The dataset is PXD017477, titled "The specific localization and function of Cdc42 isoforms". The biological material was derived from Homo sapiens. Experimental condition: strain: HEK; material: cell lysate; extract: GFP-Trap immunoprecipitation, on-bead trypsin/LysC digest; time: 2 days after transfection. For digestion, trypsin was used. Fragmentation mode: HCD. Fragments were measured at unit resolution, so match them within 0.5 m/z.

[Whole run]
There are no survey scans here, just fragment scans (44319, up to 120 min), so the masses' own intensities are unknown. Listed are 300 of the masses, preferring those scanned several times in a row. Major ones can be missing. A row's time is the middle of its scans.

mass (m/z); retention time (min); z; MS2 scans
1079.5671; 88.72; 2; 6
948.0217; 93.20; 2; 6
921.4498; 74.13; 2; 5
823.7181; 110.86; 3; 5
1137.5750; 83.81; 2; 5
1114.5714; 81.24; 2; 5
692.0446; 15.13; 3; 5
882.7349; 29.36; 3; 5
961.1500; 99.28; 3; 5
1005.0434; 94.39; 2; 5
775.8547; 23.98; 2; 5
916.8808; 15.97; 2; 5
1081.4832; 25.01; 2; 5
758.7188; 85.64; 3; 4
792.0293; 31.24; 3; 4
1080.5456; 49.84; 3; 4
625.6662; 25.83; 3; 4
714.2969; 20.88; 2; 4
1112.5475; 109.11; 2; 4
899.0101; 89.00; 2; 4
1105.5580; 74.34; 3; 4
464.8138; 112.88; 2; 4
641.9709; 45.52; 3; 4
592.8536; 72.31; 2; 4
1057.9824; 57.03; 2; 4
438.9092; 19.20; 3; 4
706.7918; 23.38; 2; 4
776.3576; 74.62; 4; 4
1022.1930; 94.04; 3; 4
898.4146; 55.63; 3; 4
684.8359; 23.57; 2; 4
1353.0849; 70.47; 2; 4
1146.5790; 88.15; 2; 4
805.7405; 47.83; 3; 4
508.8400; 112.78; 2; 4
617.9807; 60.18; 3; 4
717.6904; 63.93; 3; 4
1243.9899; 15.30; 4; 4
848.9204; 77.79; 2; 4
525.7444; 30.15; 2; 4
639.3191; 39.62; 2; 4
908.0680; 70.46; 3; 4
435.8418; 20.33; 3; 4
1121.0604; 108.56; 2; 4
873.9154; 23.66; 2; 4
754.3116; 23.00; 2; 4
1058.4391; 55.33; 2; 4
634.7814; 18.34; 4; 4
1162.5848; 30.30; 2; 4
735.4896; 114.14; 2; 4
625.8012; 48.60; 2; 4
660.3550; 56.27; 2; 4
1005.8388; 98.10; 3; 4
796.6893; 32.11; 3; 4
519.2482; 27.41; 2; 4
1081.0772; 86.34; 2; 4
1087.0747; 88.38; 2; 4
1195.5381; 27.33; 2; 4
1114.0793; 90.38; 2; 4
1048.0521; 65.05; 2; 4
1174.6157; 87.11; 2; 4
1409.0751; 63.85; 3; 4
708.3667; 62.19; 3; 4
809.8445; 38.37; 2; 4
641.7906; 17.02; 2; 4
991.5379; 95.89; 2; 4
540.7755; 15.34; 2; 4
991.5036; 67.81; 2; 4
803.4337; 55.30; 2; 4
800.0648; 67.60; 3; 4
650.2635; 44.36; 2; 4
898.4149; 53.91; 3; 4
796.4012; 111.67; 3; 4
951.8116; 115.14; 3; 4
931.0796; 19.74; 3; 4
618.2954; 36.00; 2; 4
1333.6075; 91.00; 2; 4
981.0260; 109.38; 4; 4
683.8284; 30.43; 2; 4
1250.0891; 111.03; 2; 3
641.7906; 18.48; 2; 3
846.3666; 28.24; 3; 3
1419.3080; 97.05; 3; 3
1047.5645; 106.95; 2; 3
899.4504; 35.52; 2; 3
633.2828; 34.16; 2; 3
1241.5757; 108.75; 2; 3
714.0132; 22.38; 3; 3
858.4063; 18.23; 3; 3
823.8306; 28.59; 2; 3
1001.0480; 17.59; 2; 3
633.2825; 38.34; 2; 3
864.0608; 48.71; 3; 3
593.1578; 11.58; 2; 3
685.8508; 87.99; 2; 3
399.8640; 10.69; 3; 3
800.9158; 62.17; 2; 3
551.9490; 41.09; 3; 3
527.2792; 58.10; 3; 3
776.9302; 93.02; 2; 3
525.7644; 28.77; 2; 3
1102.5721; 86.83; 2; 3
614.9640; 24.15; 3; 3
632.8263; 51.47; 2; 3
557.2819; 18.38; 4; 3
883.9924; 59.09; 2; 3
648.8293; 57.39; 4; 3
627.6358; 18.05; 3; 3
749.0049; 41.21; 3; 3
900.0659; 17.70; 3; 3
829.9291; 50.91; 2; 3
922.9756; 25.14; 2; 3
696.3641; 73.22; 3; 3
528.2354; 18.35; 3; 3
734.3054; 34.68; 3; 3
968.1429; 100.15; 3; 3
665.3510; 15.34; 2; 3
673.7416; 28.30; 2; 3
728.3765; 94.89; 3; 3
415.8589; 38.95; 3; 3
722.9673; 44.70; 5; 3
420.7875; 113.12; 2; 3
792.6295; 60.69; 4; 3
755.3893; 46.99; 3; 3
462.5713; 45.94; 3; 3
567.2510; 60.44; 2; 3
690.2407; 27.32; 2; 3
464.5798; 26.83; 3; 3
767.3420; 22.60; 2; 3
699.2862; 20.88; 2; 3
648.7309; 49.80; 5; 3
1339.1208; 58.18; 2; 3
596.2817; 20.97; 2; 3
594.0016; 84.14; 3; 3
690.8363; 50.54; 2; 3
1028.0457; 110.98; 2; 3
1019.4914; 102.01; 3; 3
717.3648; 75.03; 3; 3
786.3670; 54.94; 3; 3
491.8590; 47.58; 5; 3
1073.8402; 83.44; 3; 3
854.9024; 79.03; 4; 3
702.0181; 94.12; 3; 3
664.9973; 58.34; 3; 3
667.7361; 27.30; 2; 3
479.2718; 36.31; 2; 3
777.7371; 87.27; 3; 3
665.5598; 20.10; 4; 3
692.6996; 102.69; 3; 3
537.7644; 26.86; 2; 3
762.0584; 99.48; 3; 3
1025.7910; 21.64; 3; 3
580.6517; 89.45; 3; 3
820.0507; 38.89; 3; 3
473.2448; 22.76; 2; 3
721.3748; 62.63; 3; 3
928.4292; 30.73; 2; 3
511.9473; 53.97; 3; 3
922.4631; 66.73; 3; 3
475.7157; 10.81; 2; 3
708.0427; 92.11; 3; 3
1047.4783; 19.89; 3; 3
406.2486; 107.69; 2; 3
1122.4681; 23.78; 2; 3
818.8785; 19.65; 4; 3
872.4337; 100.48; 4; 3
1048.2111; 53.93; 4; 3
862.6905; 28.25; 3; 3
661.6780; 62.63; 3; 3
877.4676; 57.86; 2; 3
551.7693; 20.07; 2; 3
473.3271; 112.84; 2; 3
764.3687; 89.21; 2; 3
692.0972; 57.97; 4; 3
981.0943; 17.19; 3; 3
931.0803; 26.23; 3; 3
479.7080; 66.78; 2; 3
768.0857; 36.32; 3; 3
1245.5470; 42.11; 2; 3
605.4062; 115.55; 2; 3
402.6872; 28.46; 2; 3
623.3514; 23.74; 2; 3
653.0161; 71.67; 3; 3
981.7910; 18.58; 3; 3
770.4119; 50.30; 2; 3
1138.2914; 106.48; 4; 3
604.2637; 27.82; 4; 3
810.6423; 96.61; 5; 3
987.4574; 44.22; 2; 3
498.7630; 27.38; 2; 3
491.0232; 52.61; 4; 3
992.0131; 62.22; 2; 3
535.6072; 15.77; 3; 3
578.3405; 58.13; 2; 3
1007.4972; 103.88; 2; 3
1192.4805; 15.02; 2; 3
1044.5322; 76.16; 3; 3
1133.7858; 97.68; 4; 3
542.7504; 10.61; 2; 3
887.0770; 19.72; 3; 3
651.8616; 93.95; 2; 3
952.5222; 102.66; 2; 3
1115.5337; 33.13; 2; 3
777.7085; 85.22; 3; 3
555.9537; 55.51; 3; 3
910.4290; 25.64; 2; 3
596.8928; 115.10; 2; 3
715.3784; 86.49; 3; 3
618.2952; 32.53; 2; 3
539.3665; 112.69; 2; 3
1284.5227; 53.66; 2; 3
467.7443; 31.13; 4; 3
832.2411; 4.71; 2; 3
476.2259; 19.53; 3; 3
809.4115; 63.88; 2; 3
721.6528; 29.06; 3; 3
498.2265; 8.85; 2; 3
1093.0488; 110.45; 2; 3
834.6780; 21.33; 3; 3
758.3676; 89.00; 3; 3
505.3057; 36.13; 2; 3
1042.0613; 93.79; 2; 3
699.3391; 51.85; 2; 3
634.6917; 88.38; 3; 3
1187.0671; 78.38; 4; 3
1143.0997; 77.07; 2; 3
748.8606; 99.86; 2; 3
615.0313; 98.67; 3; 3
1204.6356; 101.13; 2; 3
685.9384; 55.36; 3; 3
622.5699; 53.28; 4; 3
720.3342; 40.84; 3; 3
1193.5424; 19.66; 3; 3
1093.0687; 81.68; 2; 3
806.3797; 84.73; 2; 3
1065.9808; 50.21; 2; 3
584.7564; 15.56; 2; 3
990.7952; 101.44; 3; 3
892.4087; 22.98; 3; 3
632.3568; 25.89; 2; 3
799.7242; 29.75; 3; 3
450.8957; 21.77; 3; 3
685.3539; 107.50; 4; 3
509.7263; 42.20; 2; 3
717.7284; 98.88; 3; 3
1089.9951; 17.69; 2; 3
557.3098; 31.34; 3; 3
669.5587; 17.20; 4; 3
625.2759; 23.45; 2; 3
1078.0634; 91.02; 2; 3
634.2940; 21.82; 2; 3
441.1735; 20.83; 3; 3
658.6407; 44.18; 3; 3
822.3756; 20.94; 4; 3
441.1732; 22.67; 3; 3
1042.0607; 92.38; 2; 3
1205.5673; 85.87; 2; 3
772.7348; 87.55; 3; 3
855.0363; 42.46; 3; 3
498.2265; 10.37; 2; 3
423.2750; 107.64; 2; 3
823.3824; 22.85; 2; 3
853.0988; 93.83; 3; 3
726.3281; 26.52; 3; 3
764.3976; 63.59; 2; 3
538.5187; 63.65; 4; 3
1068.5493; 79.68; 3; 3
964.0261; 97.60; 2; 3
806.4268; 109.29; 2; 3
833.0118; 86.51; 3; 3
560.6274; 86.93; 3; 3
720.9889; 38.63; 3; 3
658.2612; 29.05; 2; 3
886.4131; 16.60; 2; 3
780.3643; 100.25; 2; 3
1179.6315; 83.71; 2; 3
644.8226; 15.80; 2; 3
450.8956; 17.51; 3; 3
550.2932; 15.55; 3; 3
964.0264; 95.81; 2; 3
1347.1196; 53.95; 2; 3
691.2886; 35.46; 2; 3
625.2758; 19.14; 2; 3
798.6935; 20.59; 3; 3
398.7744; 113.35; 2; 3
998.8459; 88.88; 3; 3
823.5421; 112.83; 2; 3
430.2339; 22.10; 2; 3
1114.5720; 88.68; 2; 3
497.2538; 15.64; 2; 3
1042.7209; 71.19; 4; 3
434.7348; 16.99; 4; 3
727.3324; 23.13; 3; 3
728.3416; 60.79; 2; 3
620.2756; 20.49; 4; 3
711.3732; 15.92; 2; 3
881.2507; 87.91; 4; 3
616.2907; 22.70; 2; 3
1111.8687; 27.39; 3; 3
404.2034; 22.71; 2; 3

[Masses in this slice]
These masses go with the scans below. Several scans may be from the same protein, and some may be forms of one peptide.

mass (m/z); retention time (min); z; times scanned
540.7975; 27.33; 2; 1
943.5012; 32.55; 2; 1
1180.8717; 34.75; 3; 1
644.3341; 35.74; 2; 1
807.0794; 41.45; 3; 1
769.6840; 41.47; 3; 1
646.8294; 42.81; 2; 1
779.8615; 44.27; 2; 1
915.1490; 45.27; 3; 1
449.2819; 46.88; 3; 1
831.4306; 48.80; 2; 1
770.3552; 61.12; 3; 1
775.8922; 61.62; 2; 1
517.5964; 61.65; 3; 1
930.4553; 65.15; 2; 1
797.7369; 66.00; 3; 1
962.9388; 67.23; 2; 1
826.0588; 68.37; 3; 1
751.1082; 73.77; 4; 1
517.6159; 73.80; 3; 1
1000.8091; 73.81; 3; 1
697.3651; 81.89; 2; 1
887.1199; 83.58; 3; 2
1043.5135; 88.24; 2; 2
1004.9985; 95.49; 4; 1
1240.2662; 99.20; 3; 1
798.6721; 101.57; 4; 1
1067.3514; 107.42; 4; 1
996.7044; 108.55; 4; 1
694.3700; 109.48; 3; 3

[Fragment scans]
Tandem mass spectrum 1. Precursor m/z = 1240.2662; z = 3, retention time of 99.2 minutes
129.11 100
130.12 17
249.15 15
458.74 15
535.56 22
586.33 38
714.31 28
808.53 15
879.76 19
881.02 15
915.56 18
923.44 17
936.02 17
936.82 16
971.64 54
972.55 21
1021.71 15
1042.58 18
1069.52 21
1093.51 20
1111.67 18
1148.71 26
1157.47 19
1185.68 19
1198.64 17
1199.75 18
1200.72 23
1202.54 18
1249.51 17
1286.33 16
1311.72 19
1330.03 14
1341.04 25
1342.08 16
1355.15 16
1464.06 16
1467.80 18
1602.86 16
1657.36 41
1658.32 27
Peak labels: y1-H2O (129.11); a2 (249.15); b16 2+ (879.76); b17 2+ (936.02); b18 2+ (971.64); y8-H2O (1042.58); b20 2+ (1093.51); y19 2+ (1157.47); y20 2+ (1185.68); b24 2+ (1330.03); y23 2+ (1341.04); b15-H2O (1602.86); y29 2+ (1657.36)
What it could be:
1) YLKPSGNMFPTIGDVHLAPFTDEQLYMEQ(deam)FTK [40%]
2) YLKPSGNMFPTIGDVHLAPFTDEQ(deam)LYMEQFTK [15%]
3) something unlisted [45%]
From: Histone-arginine methyltransferase CARM1 (CARM1, Q86X55), if the peptide is right

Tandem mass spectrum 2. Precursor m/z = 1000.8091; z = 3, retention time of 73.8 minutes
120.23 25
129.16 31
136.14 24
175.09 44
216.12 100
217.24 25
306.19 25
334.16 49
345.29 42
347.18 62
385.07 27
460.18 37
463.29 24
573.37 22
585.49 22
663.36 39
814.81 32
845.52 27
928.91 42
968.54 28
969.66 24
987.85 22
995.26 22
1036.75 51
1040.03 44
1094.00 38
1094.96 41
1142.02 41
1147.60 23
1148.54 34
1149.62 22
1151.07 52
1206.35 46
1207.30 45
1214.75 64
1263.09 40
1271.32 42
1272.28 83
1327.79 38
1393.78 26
Peak labels: immonium Y (136.14); y1 (175.09); b2 (216.12); b3 (347.18); b4 (460.18); b5 (573.37); b9-H2O (968.54); y18 2+ (1036.75); y19 2+ or b20 2+ (1094.00); y21 2+ (1214.75); y22 2+ (1271.32); y23 2+ (1327.79)
What it could be:
1) TNMLLQLDGSTPICEDIGRQM[+15.9949]LCYNR [90%]
From: Mitochondrial-processing peptidase subunit beta (PMPCB, O75439)

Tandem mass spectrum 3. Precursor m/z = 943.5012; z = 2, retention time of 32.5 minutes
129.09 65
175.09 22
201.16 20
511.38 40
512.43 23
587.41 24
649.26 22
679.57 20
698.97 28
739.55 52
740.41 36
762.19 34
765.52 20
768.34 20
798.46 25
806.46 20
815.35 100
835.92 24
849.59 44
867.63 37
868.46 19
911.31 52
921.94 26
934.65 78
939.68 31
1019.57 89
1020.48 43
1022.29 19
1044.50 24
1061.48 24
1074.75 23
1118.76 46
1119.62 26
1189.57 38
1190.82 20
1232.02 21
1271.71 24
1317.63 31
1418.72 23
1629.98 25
Peak labels: y1 (175.09); b6-H2O (679.57); y7 (762.19); b7 (768.34); y16 2+ (815.35); y8 (849.59); b8 (867.63); b8 iso1 (868.46); precursor-H2O 2+ (934.65); y10 (1019.57); y10 iso1 (1020.48); y11 (1118.76); y11 iso1 (1119.62); y12 (1189.57); y13 (1317.63); y14 (1418.72)
What it could be:
1) KEPLTQAVGLSTQAEGTR [99%]
From: Nucleoporin NUP188 (NUP188, Q5SRE5)

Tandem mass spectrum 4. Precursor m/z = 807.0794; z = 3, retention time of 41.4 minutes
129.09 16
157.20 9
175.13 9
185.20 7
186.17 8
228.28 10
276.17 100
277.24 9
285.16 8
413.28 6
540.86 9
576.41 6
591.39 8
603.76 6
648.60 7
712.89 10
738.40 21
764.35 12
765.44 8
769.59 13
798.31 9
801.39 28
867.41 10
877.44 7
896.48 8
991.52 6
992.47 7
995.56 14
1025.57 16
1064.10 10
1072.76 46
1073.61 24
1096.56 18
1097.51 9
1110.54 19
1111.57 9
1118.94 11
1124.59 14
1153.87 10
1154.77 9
Peak labels: y1-H2O (157.20); y1 (175.13); b2 (228.28); y2 (276.17); b3 (285.16); y5 or b11 2+ (591.39); y11 2+ (648.60); b13 2+ (712.89); y6 (738.40); precursor-H2O 3+ (801.39); y7 (867.41); b8 (896.48); y8 (995.56); b9 (1025.57); b19 2+ (1072.76); y19 2+ (1096.56); y9 (1110.54); y9 iso1 (1111.57); b10 (1124.59); y20 2+ (1153.87)
What it could be:
1) LNGLENRVEVGKDQEFTVDTR [99%]
From: Filamin-B (FLNB, O75369)

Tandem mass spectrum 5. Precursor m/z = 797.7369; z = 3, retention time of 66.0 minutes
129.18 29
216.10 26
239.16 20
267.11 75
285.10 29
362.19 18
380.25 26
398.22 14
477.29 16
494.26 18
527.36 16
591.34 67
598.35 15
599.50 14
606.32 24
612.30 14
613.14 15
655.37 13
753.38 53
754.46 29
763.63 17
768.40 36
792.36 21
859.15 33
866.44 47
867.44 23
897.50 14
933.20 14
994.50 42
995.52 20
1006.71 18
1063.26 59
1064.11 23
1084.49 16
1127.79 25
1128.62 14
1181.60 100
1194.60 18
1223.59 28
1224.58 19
Peak labels: a2 or y4 2+ (239.16); b2 (267.11); b3-H2O (362.19); b3 (380.25); y4 (477.29); b4 (527.36); y5 (606.32); b6 (655.37); y6 (753.38); y6 iso1 (754.46); b14 2+ (763.63); b7 (768.40); y7 (866.44); y7 iso1 (867.44); y16 2+ (897.50); y17 2+ (933.20); y8 (994.50); y8 iso1 (995.52); y18 2+ (1006.71); y19 2+ (1063.26); y20 2+ (1127.79); y10 (1194.60)
What it could be:
1) HELFAGIKDGESLQLFEQSSR [99%]
From: Phenylalanine--tRNA ligase, mitochondrial (FARS2, O95363)

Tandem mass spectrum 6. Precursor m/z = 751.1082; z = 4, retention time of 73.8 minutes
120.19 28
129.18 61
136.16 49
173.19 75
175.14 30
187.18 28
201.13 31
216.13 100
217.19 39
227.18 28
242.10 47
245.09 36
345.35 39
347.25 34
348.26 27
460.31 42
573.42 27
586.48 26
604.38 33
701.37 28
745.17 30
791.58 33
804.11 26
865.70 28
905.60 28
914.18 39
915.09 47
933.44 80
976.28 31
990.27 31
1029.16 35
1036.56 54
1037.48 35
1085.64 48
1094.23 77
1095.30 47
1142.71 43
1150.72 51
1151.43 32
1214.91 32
Peak labels: immonium Y (136.16); y1 (175.14); b2 (216.13); b3 (347.25); b4 (460.31); b5 (573.42); b6 (701.37); y21-H2O 3+ (804.11); y14 2+ (865.70); y15 2+ (914.18); y18 2+ (1036.56); y19 2+ (1094.23); y20 2+ (1150.72); y21 2+ (1214.91)
What it could be:
1) TNMLLQLDGSTPICEDIGRQM[+15.9949]LCYNR picked at isotope +1 [90%]
From: Mitochondrial-processing peptidase subunit beta (PMPCB, O75439)

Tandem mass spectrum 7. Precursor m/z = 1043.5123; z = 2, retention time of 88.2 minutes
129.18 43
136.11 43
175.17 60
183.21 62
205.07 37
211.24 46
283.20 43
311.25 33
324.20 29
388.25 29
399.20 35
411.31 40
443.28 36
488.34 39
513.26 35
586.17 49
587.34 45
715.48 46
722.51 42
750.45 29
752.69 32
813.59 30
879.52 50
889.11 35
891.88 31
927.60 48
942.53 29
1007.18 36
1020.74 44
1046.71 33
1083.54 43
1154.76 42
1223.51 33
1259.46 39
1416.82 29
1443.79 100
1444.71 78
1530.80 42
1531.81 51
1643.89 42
Peak labels: immonium Y (136.11); y1 (175.17); a2 (283.20); b2 (311.25); y4 (488.34); a4 (513.26); y6 (750.45); y7 (879.52); y9 (1154.76); y11 (1416.82)
What it could be:
1) FYTEEFDFKEYVISIR [99%]
From: Terminal uridylyltransferase 4 (TUT4, Q5TAX3)

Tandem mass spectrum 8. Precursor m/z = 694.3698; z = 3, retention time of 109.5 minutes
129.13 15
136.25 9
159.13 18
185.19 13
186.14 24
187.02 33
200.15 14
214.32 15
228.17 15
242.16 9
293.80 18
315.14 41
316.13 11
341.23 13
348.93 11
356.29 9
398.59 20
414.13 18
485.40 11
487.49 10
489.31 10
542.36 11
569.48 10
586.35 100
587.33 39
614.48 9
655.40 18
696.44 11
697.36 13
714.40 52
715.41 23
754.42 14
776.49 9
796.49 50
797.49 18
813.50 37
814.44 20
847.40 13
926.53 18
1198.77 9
Peak labels: b2 (129.13); y3 2+ (159.13); b3 (186.14); y2-H2O (228.17); y6 2+ (293.80); y5 (489.31); b11 2+ (542.36); y6 (586.35); y6 iso1 (587.33); y8 (796.49); y8 iso1 (797.49); b12 (1198.77)
What it could be:
1) GAGKAPLNVQFN(deam)SPLPGDAVK [30%]
2) GAGKAPLNVQ(deam)FNSPLPGDAVK [15%]
3) GAGKAPLN(deam)VQFNSPLPGDAVK [10%]
4) something unlisted [45%]
From: Filamin-B (FLNB, O75369), if the peptide is right

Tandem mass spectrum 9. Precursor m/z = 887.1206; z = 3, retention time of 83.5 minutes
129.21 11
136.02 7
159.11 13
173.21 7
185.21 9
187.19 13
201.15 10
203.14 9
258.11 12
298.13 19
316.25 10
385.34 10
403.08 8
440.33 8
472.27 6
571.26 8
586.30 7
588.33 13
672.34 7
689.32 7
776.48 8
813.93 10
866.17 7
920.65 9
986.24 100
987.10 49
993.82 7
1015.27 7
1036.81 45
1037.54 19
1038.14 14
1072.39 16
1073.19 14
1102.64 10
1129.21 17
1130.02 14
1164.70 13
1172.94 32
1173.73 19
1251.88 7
Peak labels: y1-H2O (129.21); b2-H2O (185.21); b2 (203.14); y2-H2O (258.11); b3-H2O (298.13); b3 (316.25); b4-H2O (385.34); b4 (403.08); b6-NH3 (571.26); b6 (588.33); b7-NH3 (672.34); b7 (689.32); b16-H2O 2+ or y23-H2O 3+ (776.48); y8 (920.65); y19 2+ (986.24); y20 2+ (1036.81); y21 2+ (1072.39); y22 2+ (1129.21); y23 2+ (1172.94)
What it could be:
1) DSLSNATPCAVLRPSGAVVTLECVEK [90%]
From: Nitric oxide synthase-interacting protein (NOSIP, Q9Y314)

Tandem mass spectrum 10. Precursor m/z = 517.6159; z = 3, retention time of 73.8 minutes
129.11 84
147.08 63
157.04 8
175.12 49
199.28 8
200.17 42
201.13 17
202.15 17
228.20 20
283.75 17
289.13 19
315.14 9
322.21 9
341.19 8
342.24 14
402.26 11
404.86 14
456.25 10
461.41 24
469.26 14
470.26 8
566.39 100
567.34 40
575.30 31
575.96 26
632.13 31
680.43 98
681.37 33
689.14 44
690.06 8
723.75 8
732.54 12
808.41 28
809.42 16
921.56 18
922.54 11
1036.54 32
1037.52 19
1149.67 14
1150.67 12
Peak labels: a2 (147.08); b2-H2O or y1-H2O (157.04); y1 or b2 (175.12); y4 2+ (283.75); b3 (289.13); y2 (322.21); b4 (402.26); y6 2+ (404.86); y7 2+ (461.41); y3 (469.26); y4 (566.39); y4 iso1 (567.34); y9 2+ (575.30); y10 2+ (632.13); y5 (680.43); y5 iso1 (681.37); y11 2+ or b12 2+ (689.14); y12 2+ (732.54); y6 (808.41); y6 iso1 (809.42); y7 (921.56); y7 iso1 (922.54); y8 (1036.54); y8 iso1 (1037.52); y9 (1149.67); y9 iso1 (1150.67)
What it could be:
1) SSNLLDLKNPFFR [99%]
From: Histone-arginine methyltransferase CARM1 (CARM1, Q86X55)

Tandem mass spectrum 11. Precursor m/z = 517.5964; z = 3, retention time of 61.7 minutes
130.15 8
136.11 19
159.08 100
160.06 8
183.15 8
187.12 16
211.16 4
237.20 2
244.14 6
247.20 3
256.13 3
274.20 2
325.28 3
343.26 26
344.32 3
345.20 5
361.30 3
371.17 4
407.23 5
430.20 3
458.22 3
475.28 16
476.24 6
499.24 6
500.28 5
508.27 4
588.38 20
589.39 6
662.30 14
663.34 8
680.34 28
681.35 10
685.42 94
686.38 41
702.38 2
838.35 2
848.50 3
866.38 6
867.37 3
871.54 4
Peak labels: immonium Y (136.11); immonium W (159.08); b2 (244.14); y5 2+ or y2-H2O (343.26); b3 (345.20); y2 (361.30); y3-NH3 (458.22); y3 (475.28); y3 iso1 (476.24); b5-H2O (499.24); y4 (588.38); y4 iso1 (589.39); b6-H2O (662.30); b6 (680.34); b6 iso1 (681.35); y5 (685.42); y5 iso1 (686.38); b7-H2O (848.50); b7 (866.38); b7 iso1 (867.37); y6 (871.54)
What it could be:
1) KDTATYWPLNWR [99%]
From: Putative E3 ubiquitin-protein ligase UBR7 (UBR7, Q8N806)

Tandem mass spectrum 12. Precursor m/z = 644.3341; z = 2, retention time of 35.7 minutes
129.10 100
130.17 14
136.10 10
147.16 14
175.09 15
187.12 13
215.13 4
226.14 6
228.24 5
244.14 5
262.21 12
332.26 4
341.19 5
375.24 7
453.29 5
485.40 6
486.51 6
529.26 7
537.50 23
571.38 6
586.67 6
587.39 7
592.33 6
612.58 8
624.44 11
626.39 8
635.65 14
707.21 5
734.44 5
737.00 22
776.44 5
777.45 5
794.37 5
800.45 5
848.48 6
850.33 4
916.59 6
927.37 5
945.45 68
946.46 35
Peak labels: none made
What it could be: unassigned

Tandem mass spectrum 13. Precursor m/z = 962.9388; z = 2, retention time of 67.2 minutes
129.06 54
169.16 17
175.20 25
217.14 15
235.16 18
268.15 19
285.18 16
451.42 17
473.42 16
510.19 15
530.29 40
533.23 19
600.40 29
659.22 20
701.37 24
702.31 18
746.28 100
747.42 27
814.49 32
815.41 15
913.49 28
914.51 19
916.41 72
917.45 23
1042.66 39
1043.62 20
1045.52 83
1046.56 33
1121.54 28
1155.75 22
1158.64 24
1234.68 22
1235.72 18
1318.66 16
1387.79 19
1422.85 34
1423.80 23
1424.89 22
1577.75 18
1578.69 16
Peak labels: y1 (175.20); b2-H2O (217.14); b2 (235.16); b4 (451.42); y4 (473.42); a5 (510.19); y5 (530.29); y6 (659.22); y7 (746.28); y7 iso1 (747.42); y9 (916.41); y9 iso1 (917.45); y10 (1045.52); y10 iso1 (1046.56); y11 (1158.64); y13 (1387.79); y15 (1577.75); y15 iso1 (1578.69)
What it could be:
1) FSLCSDNLEGISEGPSNR [90%]
From: GTPase-activating protein and VPS9 domain-containing protein 1 (GAPVD1, Q14C86)

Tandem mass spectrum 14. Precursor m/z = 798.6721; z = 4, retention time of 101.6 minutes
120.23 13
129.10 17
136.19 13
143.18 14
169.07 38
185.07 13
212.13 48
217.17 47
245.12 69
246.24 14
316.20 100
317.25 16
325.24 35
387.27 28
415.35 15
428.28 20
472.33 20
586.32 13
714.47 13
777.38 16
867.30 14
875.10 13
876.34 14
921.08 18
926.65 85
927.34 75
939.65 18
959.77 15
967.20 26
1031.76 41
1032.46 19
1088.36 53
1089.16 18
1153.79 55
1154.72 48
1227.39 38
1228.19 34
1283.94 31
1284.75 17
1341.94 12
Peak labels: immonium F (120.23); a2 (217.17); b2 (245.12); b3 (316.20); a4 (387.27); b4 (415.35); y3-NH3 (472.33); y6 (777.38); y15 2+ (867.30); y7 (876.34); y24 3+ (926.65); y25 3+ (959.77); y17 2+ (967.20); y18 2+ (1031.76); y19 2+ (1088.36); y20 2+ (1153.79); y21 2+ (1227.39); y22 2+ (1283.94)
What it could be:
1) LMAVPNLFMLETVDSVKLADKVNSSWQR [90%]
From: Pyridoxal phosphate homeostasis protein (PLPBP, O94903)

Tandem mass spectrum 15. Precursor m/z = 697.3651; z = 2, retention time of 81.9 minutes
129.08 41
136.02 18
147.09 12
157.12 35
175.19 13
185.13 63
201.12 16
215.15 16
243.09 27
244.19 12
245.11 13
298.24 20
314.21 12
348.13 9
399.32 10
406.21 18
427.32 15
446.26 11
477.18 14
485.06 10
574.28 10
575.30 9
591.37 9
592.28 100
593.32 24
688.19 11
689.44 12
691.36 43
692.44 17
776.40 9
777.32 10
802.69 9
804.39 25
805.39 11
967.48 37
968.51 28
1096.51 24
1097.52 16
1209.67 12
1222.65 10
Peak labels: y1-H2O (129.08); immonium Y (136.02); y1 (147.09); a2 (157.12); b2 (185.13); y2-H2O (243.09); b3 (298.24); a4 (399.32); b4 (427.32); y4-H2O (477.18); y5-H2O (574.28); y5 (592.28); y5 iso1 (593.32); precursor-H2O 2+ (688.19); y6 (691.36); y6 iso1 (692.44); y7 (804.39); y7 iso1 (805.39); y8 (967.48); y8 iso1 (968.51); y9 (1096.51); y9 iso1 (1097.52); y10 (1209.67)
What it could be:
1) LALEYIVPCMNK [90%]
From: Egl nine homolog 1 (EGLN1, Q9GZT9)

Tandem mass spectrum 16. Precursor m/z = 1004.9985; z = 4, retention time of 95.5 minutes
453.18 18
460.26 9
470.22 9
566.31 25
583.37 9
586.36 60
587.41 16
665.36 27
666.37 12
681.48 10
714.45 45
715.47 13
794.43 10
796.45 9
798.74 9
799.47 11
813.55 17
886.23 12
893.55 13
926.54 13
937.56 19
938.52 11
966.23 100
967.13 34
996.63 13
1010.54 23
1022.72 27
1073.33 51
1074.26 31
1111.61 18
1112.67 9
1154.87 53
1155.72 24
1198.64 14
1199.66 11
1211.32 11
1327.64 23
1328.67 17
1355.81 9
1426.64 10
Peak labels: b7 (681.48); b8 (794.43); b16 2+ (798.74); y16 2+ (886.23); b9 (893.55); y18 2+ (966.23); y19 2+ (1022.72); y20 2+ (1073.33); y21 2+ (1154.87); y22 2+ (1211.32)
What it could be:
1) VASGNDHLVMLTADGDLYTLGCGEQGQLGRVPELFANR [90%]
From: Regulator of chromosome condensation (RCC1, P18754)

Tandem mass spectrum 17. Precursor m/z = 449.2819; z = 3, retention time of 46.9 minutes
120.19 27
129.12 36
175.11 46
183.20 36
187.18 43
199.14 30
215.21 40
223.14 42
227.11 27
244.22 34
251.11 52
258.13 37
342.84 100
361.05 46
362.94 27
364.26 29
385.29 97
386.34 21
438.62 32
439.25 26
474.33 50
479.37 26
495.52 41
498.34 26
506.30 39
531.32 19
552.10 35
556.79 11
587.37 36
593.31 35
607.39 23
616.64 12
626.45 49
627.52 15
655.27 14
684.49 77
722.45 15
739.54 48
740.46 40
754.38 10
Peak labels: y1 (175.11); b2-NH3 (227.11); b2 (244.22); b6 2+ (361.05); y3 (385.29); y3 iso1 (386.34); y7 2+ (438.62); y8 2+ (495.52); y4 (498.34); y9 2+ (552.10); b5 or y10-H2O 2+ (607.39); y10 2+ (616.64); y5 (626.45); y5 iso1 (627.52); y6 (739.54)
What it could be:
1) NEILHLKLPLR [99%]
From: Integrator complex assembly factor WDR73 (WDR73, Q6P4I2)

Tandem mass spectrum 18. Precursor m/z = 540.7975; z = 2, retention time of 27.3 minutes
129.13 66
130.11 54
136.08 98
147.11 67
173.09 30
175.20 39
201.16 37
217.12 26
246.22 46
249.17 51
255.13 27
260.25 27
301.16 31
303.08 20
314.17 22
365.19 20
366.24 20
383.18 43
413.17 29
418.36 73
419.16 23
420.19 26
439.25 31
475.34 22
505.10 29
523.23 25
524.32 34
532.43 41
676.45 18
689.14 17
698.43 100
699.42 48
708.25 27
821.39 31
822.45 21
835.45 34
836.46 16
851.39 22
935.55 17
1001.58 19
Peak labels: y1-H2O (129.13); y1 (147.11); b2 (246.22); y2 (260.25); y5 2+ (301.16); b3-H2O (365.19); b3-NH3 (366.24); b3 (383.18); y7 2+ (418.36); y8 2+ (475.34); y6 (698.43); y6 iso1 (699.42); b6 (708.25); b7 (821.39); b7 iso1 (822.45); y7 (835.45); y7 iso1 (836.46)
What it could be:
1) MNHPDLLIK [99%]
From: Terminal uridylyltransferase 4 (TUT4, Q5TAX3)

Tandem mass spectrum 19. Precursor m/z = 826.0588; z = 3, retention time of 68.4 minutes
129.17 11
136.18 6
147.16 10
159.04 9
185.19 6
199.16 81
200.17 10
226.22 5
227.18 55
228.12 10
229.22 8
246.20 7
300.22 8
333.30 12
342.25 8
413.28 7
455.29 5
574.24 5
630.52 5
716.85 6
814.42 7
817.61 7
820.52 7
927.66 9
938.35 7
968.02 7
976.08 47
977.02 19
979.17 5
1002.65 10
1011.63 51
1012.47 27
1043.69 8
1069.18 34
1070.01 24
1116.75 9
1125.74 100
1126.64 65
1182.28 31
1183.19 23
Peak labels: y1-H2O (129.17); y1 (147.16); immonium W (159.04); a2 (199.16); b2 (227.18); y2 (246.20); y3 (333.30); b4 (455.29); y17 2+ (927.66); y18 2+ (976.08); y19-H2O 2+ (1002.65); y19 2+ (1011.63); y20 2+ (1069.18); y21 2+ (1125.74); y22 2+ (1182.28)
What it could be:
1) ILLDAPCS[-18.0106]GMGQRPNM[+15.9949]ACTWSVK [20%]
2) ILLDAPCS[-18.0106]GM[+15.9949]GQRPNMACTWSVK [10%]
3) ILLDAPCSGM[+15.9949]GQRPNMACT[-18.0106]WSVK [5%]
4) something unlisted [65%]
From: tRNA (cytosine(72)-C(5))-methyltransferase NSUN6 (NSUN6, Q8TEA1), if the peptide is right

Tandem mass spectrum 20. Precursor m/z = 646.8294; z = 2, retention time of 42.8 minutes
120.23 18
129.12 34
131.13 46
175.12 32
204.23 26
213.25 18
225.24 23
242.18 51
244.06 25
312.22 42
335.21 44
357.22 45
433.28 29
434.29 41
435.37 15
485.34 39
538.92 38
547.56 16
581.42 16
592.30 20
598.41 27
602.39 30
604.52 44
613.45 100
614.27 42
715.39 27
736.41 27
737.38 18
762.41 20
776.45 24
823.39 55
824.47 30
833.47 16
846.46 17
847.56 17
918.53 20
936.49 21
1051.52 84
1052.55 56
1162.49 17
Peak labels: y1-H2O (129.12); y2 (204.23); b2-NH3 (225.24); b2 (242.18); b3 (357.22); y4 (433.28); y11-H2O 2+ (581.42); y7 (736.41); y8 (823.39); y8 iso1 (824.47); y9-H2O (918.53); y9 (936.49); y10 (1051.52); y10 iso1 (1052.55); y11-NH3 (1162.49)
What it could be:
1) LQDLSSCITQGK [90%]
From: Protein PML (PML, P29590)

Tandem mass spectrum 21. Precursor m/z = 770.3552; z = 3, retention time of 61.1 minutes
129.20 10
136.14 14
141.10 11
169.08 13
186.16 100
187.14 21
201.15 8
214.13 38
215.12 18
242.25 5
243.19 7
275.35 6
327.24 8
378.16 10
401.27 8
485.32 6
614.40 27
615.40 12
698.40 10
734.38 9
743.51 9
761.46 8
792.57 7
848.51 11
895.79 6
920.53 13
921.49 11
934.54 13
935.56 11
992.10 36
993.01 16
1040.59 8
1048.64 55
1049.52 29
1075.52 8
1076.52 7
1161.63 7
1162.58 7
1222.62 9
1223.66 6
Peak labels: a2 (186.16); b2 (214.13); y2 (275.35); b3 (327.24); y5 (614.40); y5 iso1 (615.40); y6 (743.51); b15 2+ or y14 2+ (848.51); y16 2+ (934.54); y17 2+ (992.10); y18 2+ (1048.64); y9 (1075.52); y9 iso1 (1076.52); y10 (1222.62); y10 iso1 (1223.66)
What it could be:
1) NVIDGDLCEQFNSMEPNKQK [90%]
From: Splicing factor 3B subunit 3 (SF3B3, Q15393)

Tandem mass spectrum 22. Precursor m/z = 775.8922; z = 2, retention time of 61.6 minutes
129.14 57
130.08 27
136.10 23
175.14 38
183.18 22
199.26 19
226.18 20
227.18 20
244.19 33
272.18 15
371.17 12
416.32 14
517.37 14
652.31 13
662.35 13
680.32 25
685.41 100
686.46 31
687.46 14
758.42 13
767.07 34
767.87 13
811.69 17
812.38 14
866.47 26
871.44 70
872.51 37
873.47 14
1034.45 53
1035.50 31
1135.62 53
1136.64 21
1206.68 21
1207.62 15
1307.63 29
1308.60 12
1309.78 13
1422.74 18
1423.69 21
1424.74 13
Same neutral mass as scan 11, at another charge and at about the same time. Shared peaks include scan 11's b2, b6, b7, y5 and y6.
Peak labels: immonium Y (136.10); y1 (175.14); b2-H2O (226.18); b2-NH3 (227.18); b2 (244.19); b4 (416.32); b5 (517.37); a6 (652.31); b6-H2O (662.35); b6 (680.32); y5 (685.41); y5 iso1 (686.46); precursor-H2O 2+ (767.07); b7 (866.47); y6 (871.44); y6 iso1 (872.51); y7 (1034.45); y7 iso1 (1035.50); y8 (1135.62); y8 iso1 (1136.64); y9 (1206.68); y9 iso1 (1207.62); y10 (1307.63); y10 iso1 (1308.60); y11 (1422.74)
What it could be:
1) KDTATYWPLNWR [99%]
From: Putative E3 ubiquitin-protein ligase UBR7 (UBR7, Q8N806)

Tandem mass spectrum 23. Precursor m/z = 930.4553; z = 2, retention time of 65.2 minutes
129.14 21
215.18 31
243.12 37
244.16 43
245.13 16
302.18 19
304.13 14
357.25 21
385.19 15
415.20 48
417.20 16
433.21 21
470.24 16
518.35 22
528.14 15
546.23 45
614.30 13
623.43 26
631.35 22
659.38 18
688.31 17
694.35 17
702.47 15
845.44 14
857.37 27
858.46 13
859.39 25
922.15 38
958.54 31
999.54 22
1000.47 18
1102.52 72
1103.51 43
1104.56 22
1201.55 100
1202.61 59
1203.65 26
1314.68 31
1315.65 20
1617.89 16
Peak labels: y1-H2O (129.14); a2 (215.18); b2 (243.12); y2 (244.16); y3 (357.25); b4 (415.20); a5 (518.35); b5-H2O (528.14); b5 (546.23); y5 (623.43); a6 (631.35); b6 (659.38); y6 (694.35); y7 (857.37); y7 iso1 (858.46); y9 (999.54); y10 (1102.52); y10 iso1 (1103.51); y11 (1201.55); y11 iso1 (1202.61); y12 (1314.68); y12 iso1 (1315.65); y15 (1617.89)
What it could be:
1) IEGDMIVCAAYAHELPK [90%]
From: Large ribosomal subunit protein uL18 (RPL5, P46777)

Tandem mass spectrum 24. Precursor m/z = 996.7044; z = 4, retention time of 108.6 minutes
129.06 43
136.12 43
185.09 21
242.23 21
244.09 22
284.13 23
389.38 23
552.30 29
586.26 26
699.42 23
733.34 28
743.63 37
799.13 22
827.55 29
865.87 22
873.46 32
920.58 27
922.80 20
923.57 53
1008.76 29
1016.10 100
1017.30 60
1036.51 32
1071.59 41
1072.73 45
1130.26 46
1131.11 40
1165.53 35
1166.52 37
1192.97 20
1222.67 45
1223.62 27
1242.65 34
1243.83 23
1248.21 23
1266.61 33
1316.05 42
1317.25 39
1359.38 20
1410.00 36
Peak labels: immonium Y (136.12); b2 (242.23); y3 (389.38); y4 (552.30); y5 (699.42); y12 2+ (743.63); b14 2+ (799.13); y6 (827.55); b7 (873.46); b16 2+ (920.58); y16 2+ (1016.10); b8 (1036.51); y8 (1071.59); y17 2+ (1072.73); y18 2+ (1130.26); b9 (1165.53); b20 2+ (1192.97); y20 2+ (1222.67); y10 (1242.65); y10 iso1 (1243.83); y31 3+ (1248.21); b10 (1266.61); y22 2+ (1316.05); y23 2+ (1359.38); y24 2+ (1410.00)
What it could be:
1) LKEEEDEYETSGEGQDIWDMLDKGNPFQFYLTR picked at isotope +1 [85%]
2) something unlisted [15%]
From: Tyrosyl-DNA phosphodiesterase 1 (TDP1, Q9NUW8)

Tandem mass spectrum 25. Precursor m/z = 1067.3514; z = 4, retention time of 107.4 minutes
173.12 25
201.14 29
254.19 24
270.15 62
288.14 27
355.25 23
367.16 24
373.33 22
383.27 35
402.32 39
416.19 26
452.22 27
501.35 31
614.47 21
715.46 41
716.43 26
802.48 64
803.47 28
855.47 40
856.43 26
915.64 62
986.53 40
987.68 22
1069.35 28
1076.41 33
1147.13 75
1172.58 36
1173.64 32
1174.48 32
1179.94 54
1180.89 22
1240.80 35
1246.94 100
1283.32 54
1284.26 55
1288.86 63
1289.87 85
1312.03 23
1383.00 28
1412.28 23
Peak labels: a2 (173.12); b2 (201.14); b3-H2O (270.15); b3 (288.14); a4 (373.33); b4-H2O (383.27); y3 (402.32); y4 (501.35); y5 (614.47); y6 (715.46); y7 (802.48); y7 iso1 (803.47); y8 (915.64); y9 (986.53); y9 iso1 (987.68); y11 (1172.58); y11 iso1 (1173.64); y33 3+ (1179.94); b37 3+ (1288.86); b26 2+ (1383.00)
What it could be:
1) ISSIQSIVPALEIANAHRKPLVIIAEDVDGEALSTLVLNR picked at isotope +1 [45%]
2) ISSIQSIVPALEIAN(deam)AHRKPLVIIAEDVDGEALSTLVLNR [20%]
3) ISSIQ(deam)SIVPALEIANAHRKPLVIIAEDVDGEALSTLVLNR [15%]
4) something unlisted [20%]
From: 60 kDa heat shock protein, mitochondrial (HSPD1, P10809), if the peptide is right

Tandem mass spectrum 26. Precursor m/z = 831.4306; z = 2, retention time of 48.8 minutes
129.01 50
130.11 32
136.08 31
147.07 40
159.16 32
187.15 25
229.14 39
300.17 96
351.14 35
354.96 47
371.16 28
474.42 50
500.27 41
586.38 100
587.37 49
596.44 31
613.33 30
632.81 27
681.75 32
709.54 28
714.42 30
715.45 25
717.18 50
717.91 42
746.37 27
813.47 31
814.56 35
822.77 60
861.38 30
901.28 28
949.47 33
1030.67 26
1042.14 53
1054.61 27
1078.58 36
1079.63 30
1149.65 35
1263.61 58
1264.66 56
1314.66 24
Peak labels: y1 (147.07); b2 (229.14); b3 (300.17); y3 (351.14); a4 (371.16); y11 2+ (632.81); y12 2+ (681.75); precursor-H2O 2+ (822.77); y8 (949.47); y9 (1078.58); y9 iso1 (1079.63); y10 (1149.65); y11 (1263.61); y11 iso1 (1264.66)
What it could be:
1) IDAVNAETIREVCTK [90%]
From: Mitochondrial-processing peptidase subunit beta (PMPCB, O75439)

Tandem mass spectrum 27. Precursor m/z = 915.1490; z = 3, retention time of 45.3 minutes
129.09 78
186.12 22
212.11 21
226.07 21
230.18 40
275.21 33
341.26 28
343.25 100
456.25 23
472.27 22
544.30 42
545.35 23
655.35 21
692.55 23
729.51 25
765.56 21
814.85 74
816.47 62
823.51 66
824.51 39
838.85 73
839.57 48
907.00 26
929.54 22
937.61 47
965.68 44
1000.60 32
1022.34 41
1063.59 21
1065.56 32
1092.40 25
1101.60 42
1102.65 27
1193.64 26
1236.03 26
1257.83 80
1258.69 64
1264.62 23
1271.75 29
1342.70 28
Peak labels: y1-H2O (129.09); b2-H2O (212.11); b2 (230.18); y2 (275.21); y5 (544.30); y6-NH3 (655.35); b14-H2O 2+ (692.55); y7 (729.51); b16 2+ (765.56); y8 (816.47); y26 3+ (838.85); y9 (929.54); y21 2+ (965.68); y10 (1000.60); y22 2+ (1022.34); y11 (1101.60); y11 iso1 (1102.65); y26 2+ (1257.83); y13 (1271.75); y14 (1342.70)
What it could be:
1) TKPQDMISAGGESVAGITAISGKPGDKK [90%]
From: Calpastatin (CAST, P20810)

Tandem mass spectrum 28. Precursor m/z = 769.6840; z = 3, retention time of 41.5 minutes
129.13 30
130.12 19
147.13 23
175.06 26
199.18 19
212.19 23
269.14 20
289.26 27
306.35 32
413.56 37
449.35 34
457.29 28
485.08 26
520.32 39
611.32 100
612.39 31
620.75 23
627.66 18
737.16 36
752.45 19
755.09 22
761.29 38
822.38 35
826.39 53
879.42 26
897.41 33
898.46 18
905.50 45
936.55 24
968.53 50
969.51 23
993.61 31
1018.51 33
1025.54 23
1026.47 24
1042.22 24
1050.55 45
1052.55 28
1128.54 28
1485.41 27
Peak labels: y1 (175.06); y3 (289.26); y7 2+ (306.35); b8 2+ (413.56); b9 2+ (449.35); y5 (457.29); b10 2+ (485.08); y7 (611.32); y7 iso1 (612.39); b13-NH3 2+ or b13-H2O 2+ (620.75); y9 (822.38); b8 (826.39); y10 (879.42); b9 or b20 2+ (897.41); y11 (936.55); b10 (968.53); b10 iso1 (969.51); y12 (993.61); b11 (1025.54); y13 (1050.55); b12 (1128.54)
What it could be:
1) [+42.0106]-MDRPAAAAAAGCEGGGGPNPGPAGGR [90%]
From: Phosphatidylinositol-3-phosphate phosphatase MTMR1 (MTMR1, Q13613)

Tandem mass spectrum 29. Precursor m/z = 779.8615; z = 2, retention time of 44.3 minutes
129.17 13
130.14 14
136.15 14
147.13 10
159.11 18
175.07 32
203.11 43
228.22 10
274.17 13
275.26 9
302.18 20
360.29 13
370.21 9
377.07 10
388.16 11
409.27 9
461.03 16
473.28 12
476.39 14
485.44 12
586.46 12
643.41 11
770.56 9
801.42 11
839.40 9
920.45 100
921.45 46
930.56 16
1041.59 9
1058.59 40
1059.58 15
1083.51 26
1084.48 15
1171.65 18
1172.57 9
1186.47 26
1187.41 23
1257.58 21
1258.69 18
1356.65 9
Peak labels: immonium Y (136.15); y1 or a2 (175.07); b2 (203.11); y2 or a3 (274.17); b3 (302.18); y9 2+ (461.03); b5 or y4-H2O (476.39); y9 (920.45); y9 iso1 (921.45); y10 (1083.51); y10 iso1 (1084.48); y11 (1186.47); y11 iso1 (1187.41); y12 (1257.58); y12 iso1 (1258.69); y13 (1356.65)
What it could be:
1) AMVACYPGNGTGYVR [90%]
From: Egl nine homolog 1 (EGLN1, Q9GZT9) (or a close relative)

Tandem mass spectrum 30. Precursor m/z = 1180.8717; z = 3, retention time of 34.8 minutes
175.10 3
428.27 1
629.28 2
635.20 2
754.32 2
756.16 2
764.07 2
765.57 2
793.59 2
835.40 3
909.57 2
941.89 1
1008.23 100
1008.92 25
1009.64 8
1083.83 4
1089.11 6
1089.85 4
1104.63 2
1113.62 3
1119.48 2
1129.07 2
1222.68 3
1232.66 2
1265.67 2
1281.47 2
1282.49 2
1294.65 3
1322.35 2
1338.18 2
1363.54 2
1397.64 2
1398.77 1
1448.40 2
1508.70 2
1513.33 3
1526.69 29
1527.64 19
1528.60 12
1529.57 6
Peak labels: none made
What it could be: not identified

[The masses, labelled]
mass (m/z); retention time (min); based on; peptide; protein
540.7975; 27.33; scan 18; MNHPDLLIK; TUT4
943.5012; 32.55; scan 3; KEPLTQAVGLSTQAEGTR; NUP188
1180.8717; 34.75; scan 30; unlabelled; -
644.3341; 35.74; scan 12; unlabelled; -
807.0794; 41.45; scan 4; LNGLENRVEVGKDQEFTVDTR; FLNB
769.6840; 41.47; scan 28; [+42.0106]-MDRPAAAAAAGCEGGGGPNPGPAGGR; MTMR1
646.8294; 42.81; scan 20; LQDLSSCITQGK; PML
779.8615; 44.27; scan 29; AMVACYPGNGTGYVR; EGLN1 (or a close relative)
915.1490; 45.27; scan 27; TKPQDMISAGGESVAGITAISGKPGDKK; CAST
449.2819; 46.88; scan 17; NEILHLKLPLR; WDR73
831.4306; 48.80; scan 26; IDAVNAETIREVCTK; PMPCB
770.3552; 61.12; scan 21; NVIDGDLCEQFNSMEPNKQK; SF3B3
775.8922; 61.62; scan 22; KDTATYWPLNWR; UBR7
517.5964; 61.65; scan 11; KDTATYWPLNWR; UBR7
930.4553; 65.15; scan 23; IEGDMIVCAAYAHELPK; RPL5
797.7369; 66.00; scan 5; HELFAGIKDGESLQLFEQSSR; FARS2
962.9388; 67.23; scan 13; FSLCSDNLEGISEGPSNR; GAPVD1
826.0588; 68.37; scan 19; ILLDAPCS[-18.0106]GMGQRPNM[+15.9949]ACTWSVK (only a guess); NSUN6, if the peptide is right
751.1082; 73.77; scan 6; TNMLLQLDGSTPICEDIGRQM[+15.9949]LCYNR picked at isotope +1; PMPCB
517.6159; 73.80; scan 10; SSNLLDLKNPFFR; CARM1
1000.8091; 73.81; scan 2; TNMLLQLDGSTPICEDIGRQM[+15.9949]LCYNR; PMPCB
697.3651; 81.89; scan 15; LALEYIVPCMNK; EGLN1
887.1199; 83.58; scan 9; DSLSNATPCAVLRPSGAVVTLECVEK; NOSIP
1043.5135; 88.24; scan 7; FYTEEFDFKEYVISIR; TUT4
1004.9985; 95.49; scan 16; VASGNDHLVMLTADGDLYTLGCGEQGQLGRVPELFANR; RCC1
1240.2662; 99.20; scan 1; YLKPSGNMFPTIGDVHLAPFTDEQLYMEQ(deam)FTK (only a guess); CARM1, if the peptide is right
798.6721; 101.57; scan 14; LMAVPNLFMLETVDSVKLADKVNSSWQR; PLPBP
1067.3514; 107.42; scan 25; ISSIQSIVPALEIANAHRKPLVIIAEDVDGEALSTLVLNR picked at isotope +1 (only a guess); HSPD1, if the peptide is right
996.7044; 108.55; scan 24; LKEEEDEYETSGEGQDIWDMLDKGNPFQFYLTR picked at isotope +1; TDP1
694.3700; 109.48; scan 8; GAGKAPLNVQFN(deam)SPLPGDAVK (only a guess); FLNB, if the peptide is right

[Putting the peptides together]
- Scans 2, 6 and 26: 2 peptides of Mitochondrial-processing peptidase subunit beta (PMPCB, O75439). These scans cover residues 406-431 and 442-456 of its 489 residues.
- Scans 7 and 18: 2 peptides of Terminal uridylyltransferase 4 (TUT4, Q5TAX3). These scans cover residues 423-431 and 1195-1210 of its 1644 residues.
- Scans 15 and 29: 2 peptides of Egl nine homolog 1 (EGLN1, Q9GZT9). These scans cover residues 193-204 and 298-312 of its 426 residues. 1 of the peptides could also come from a close relative.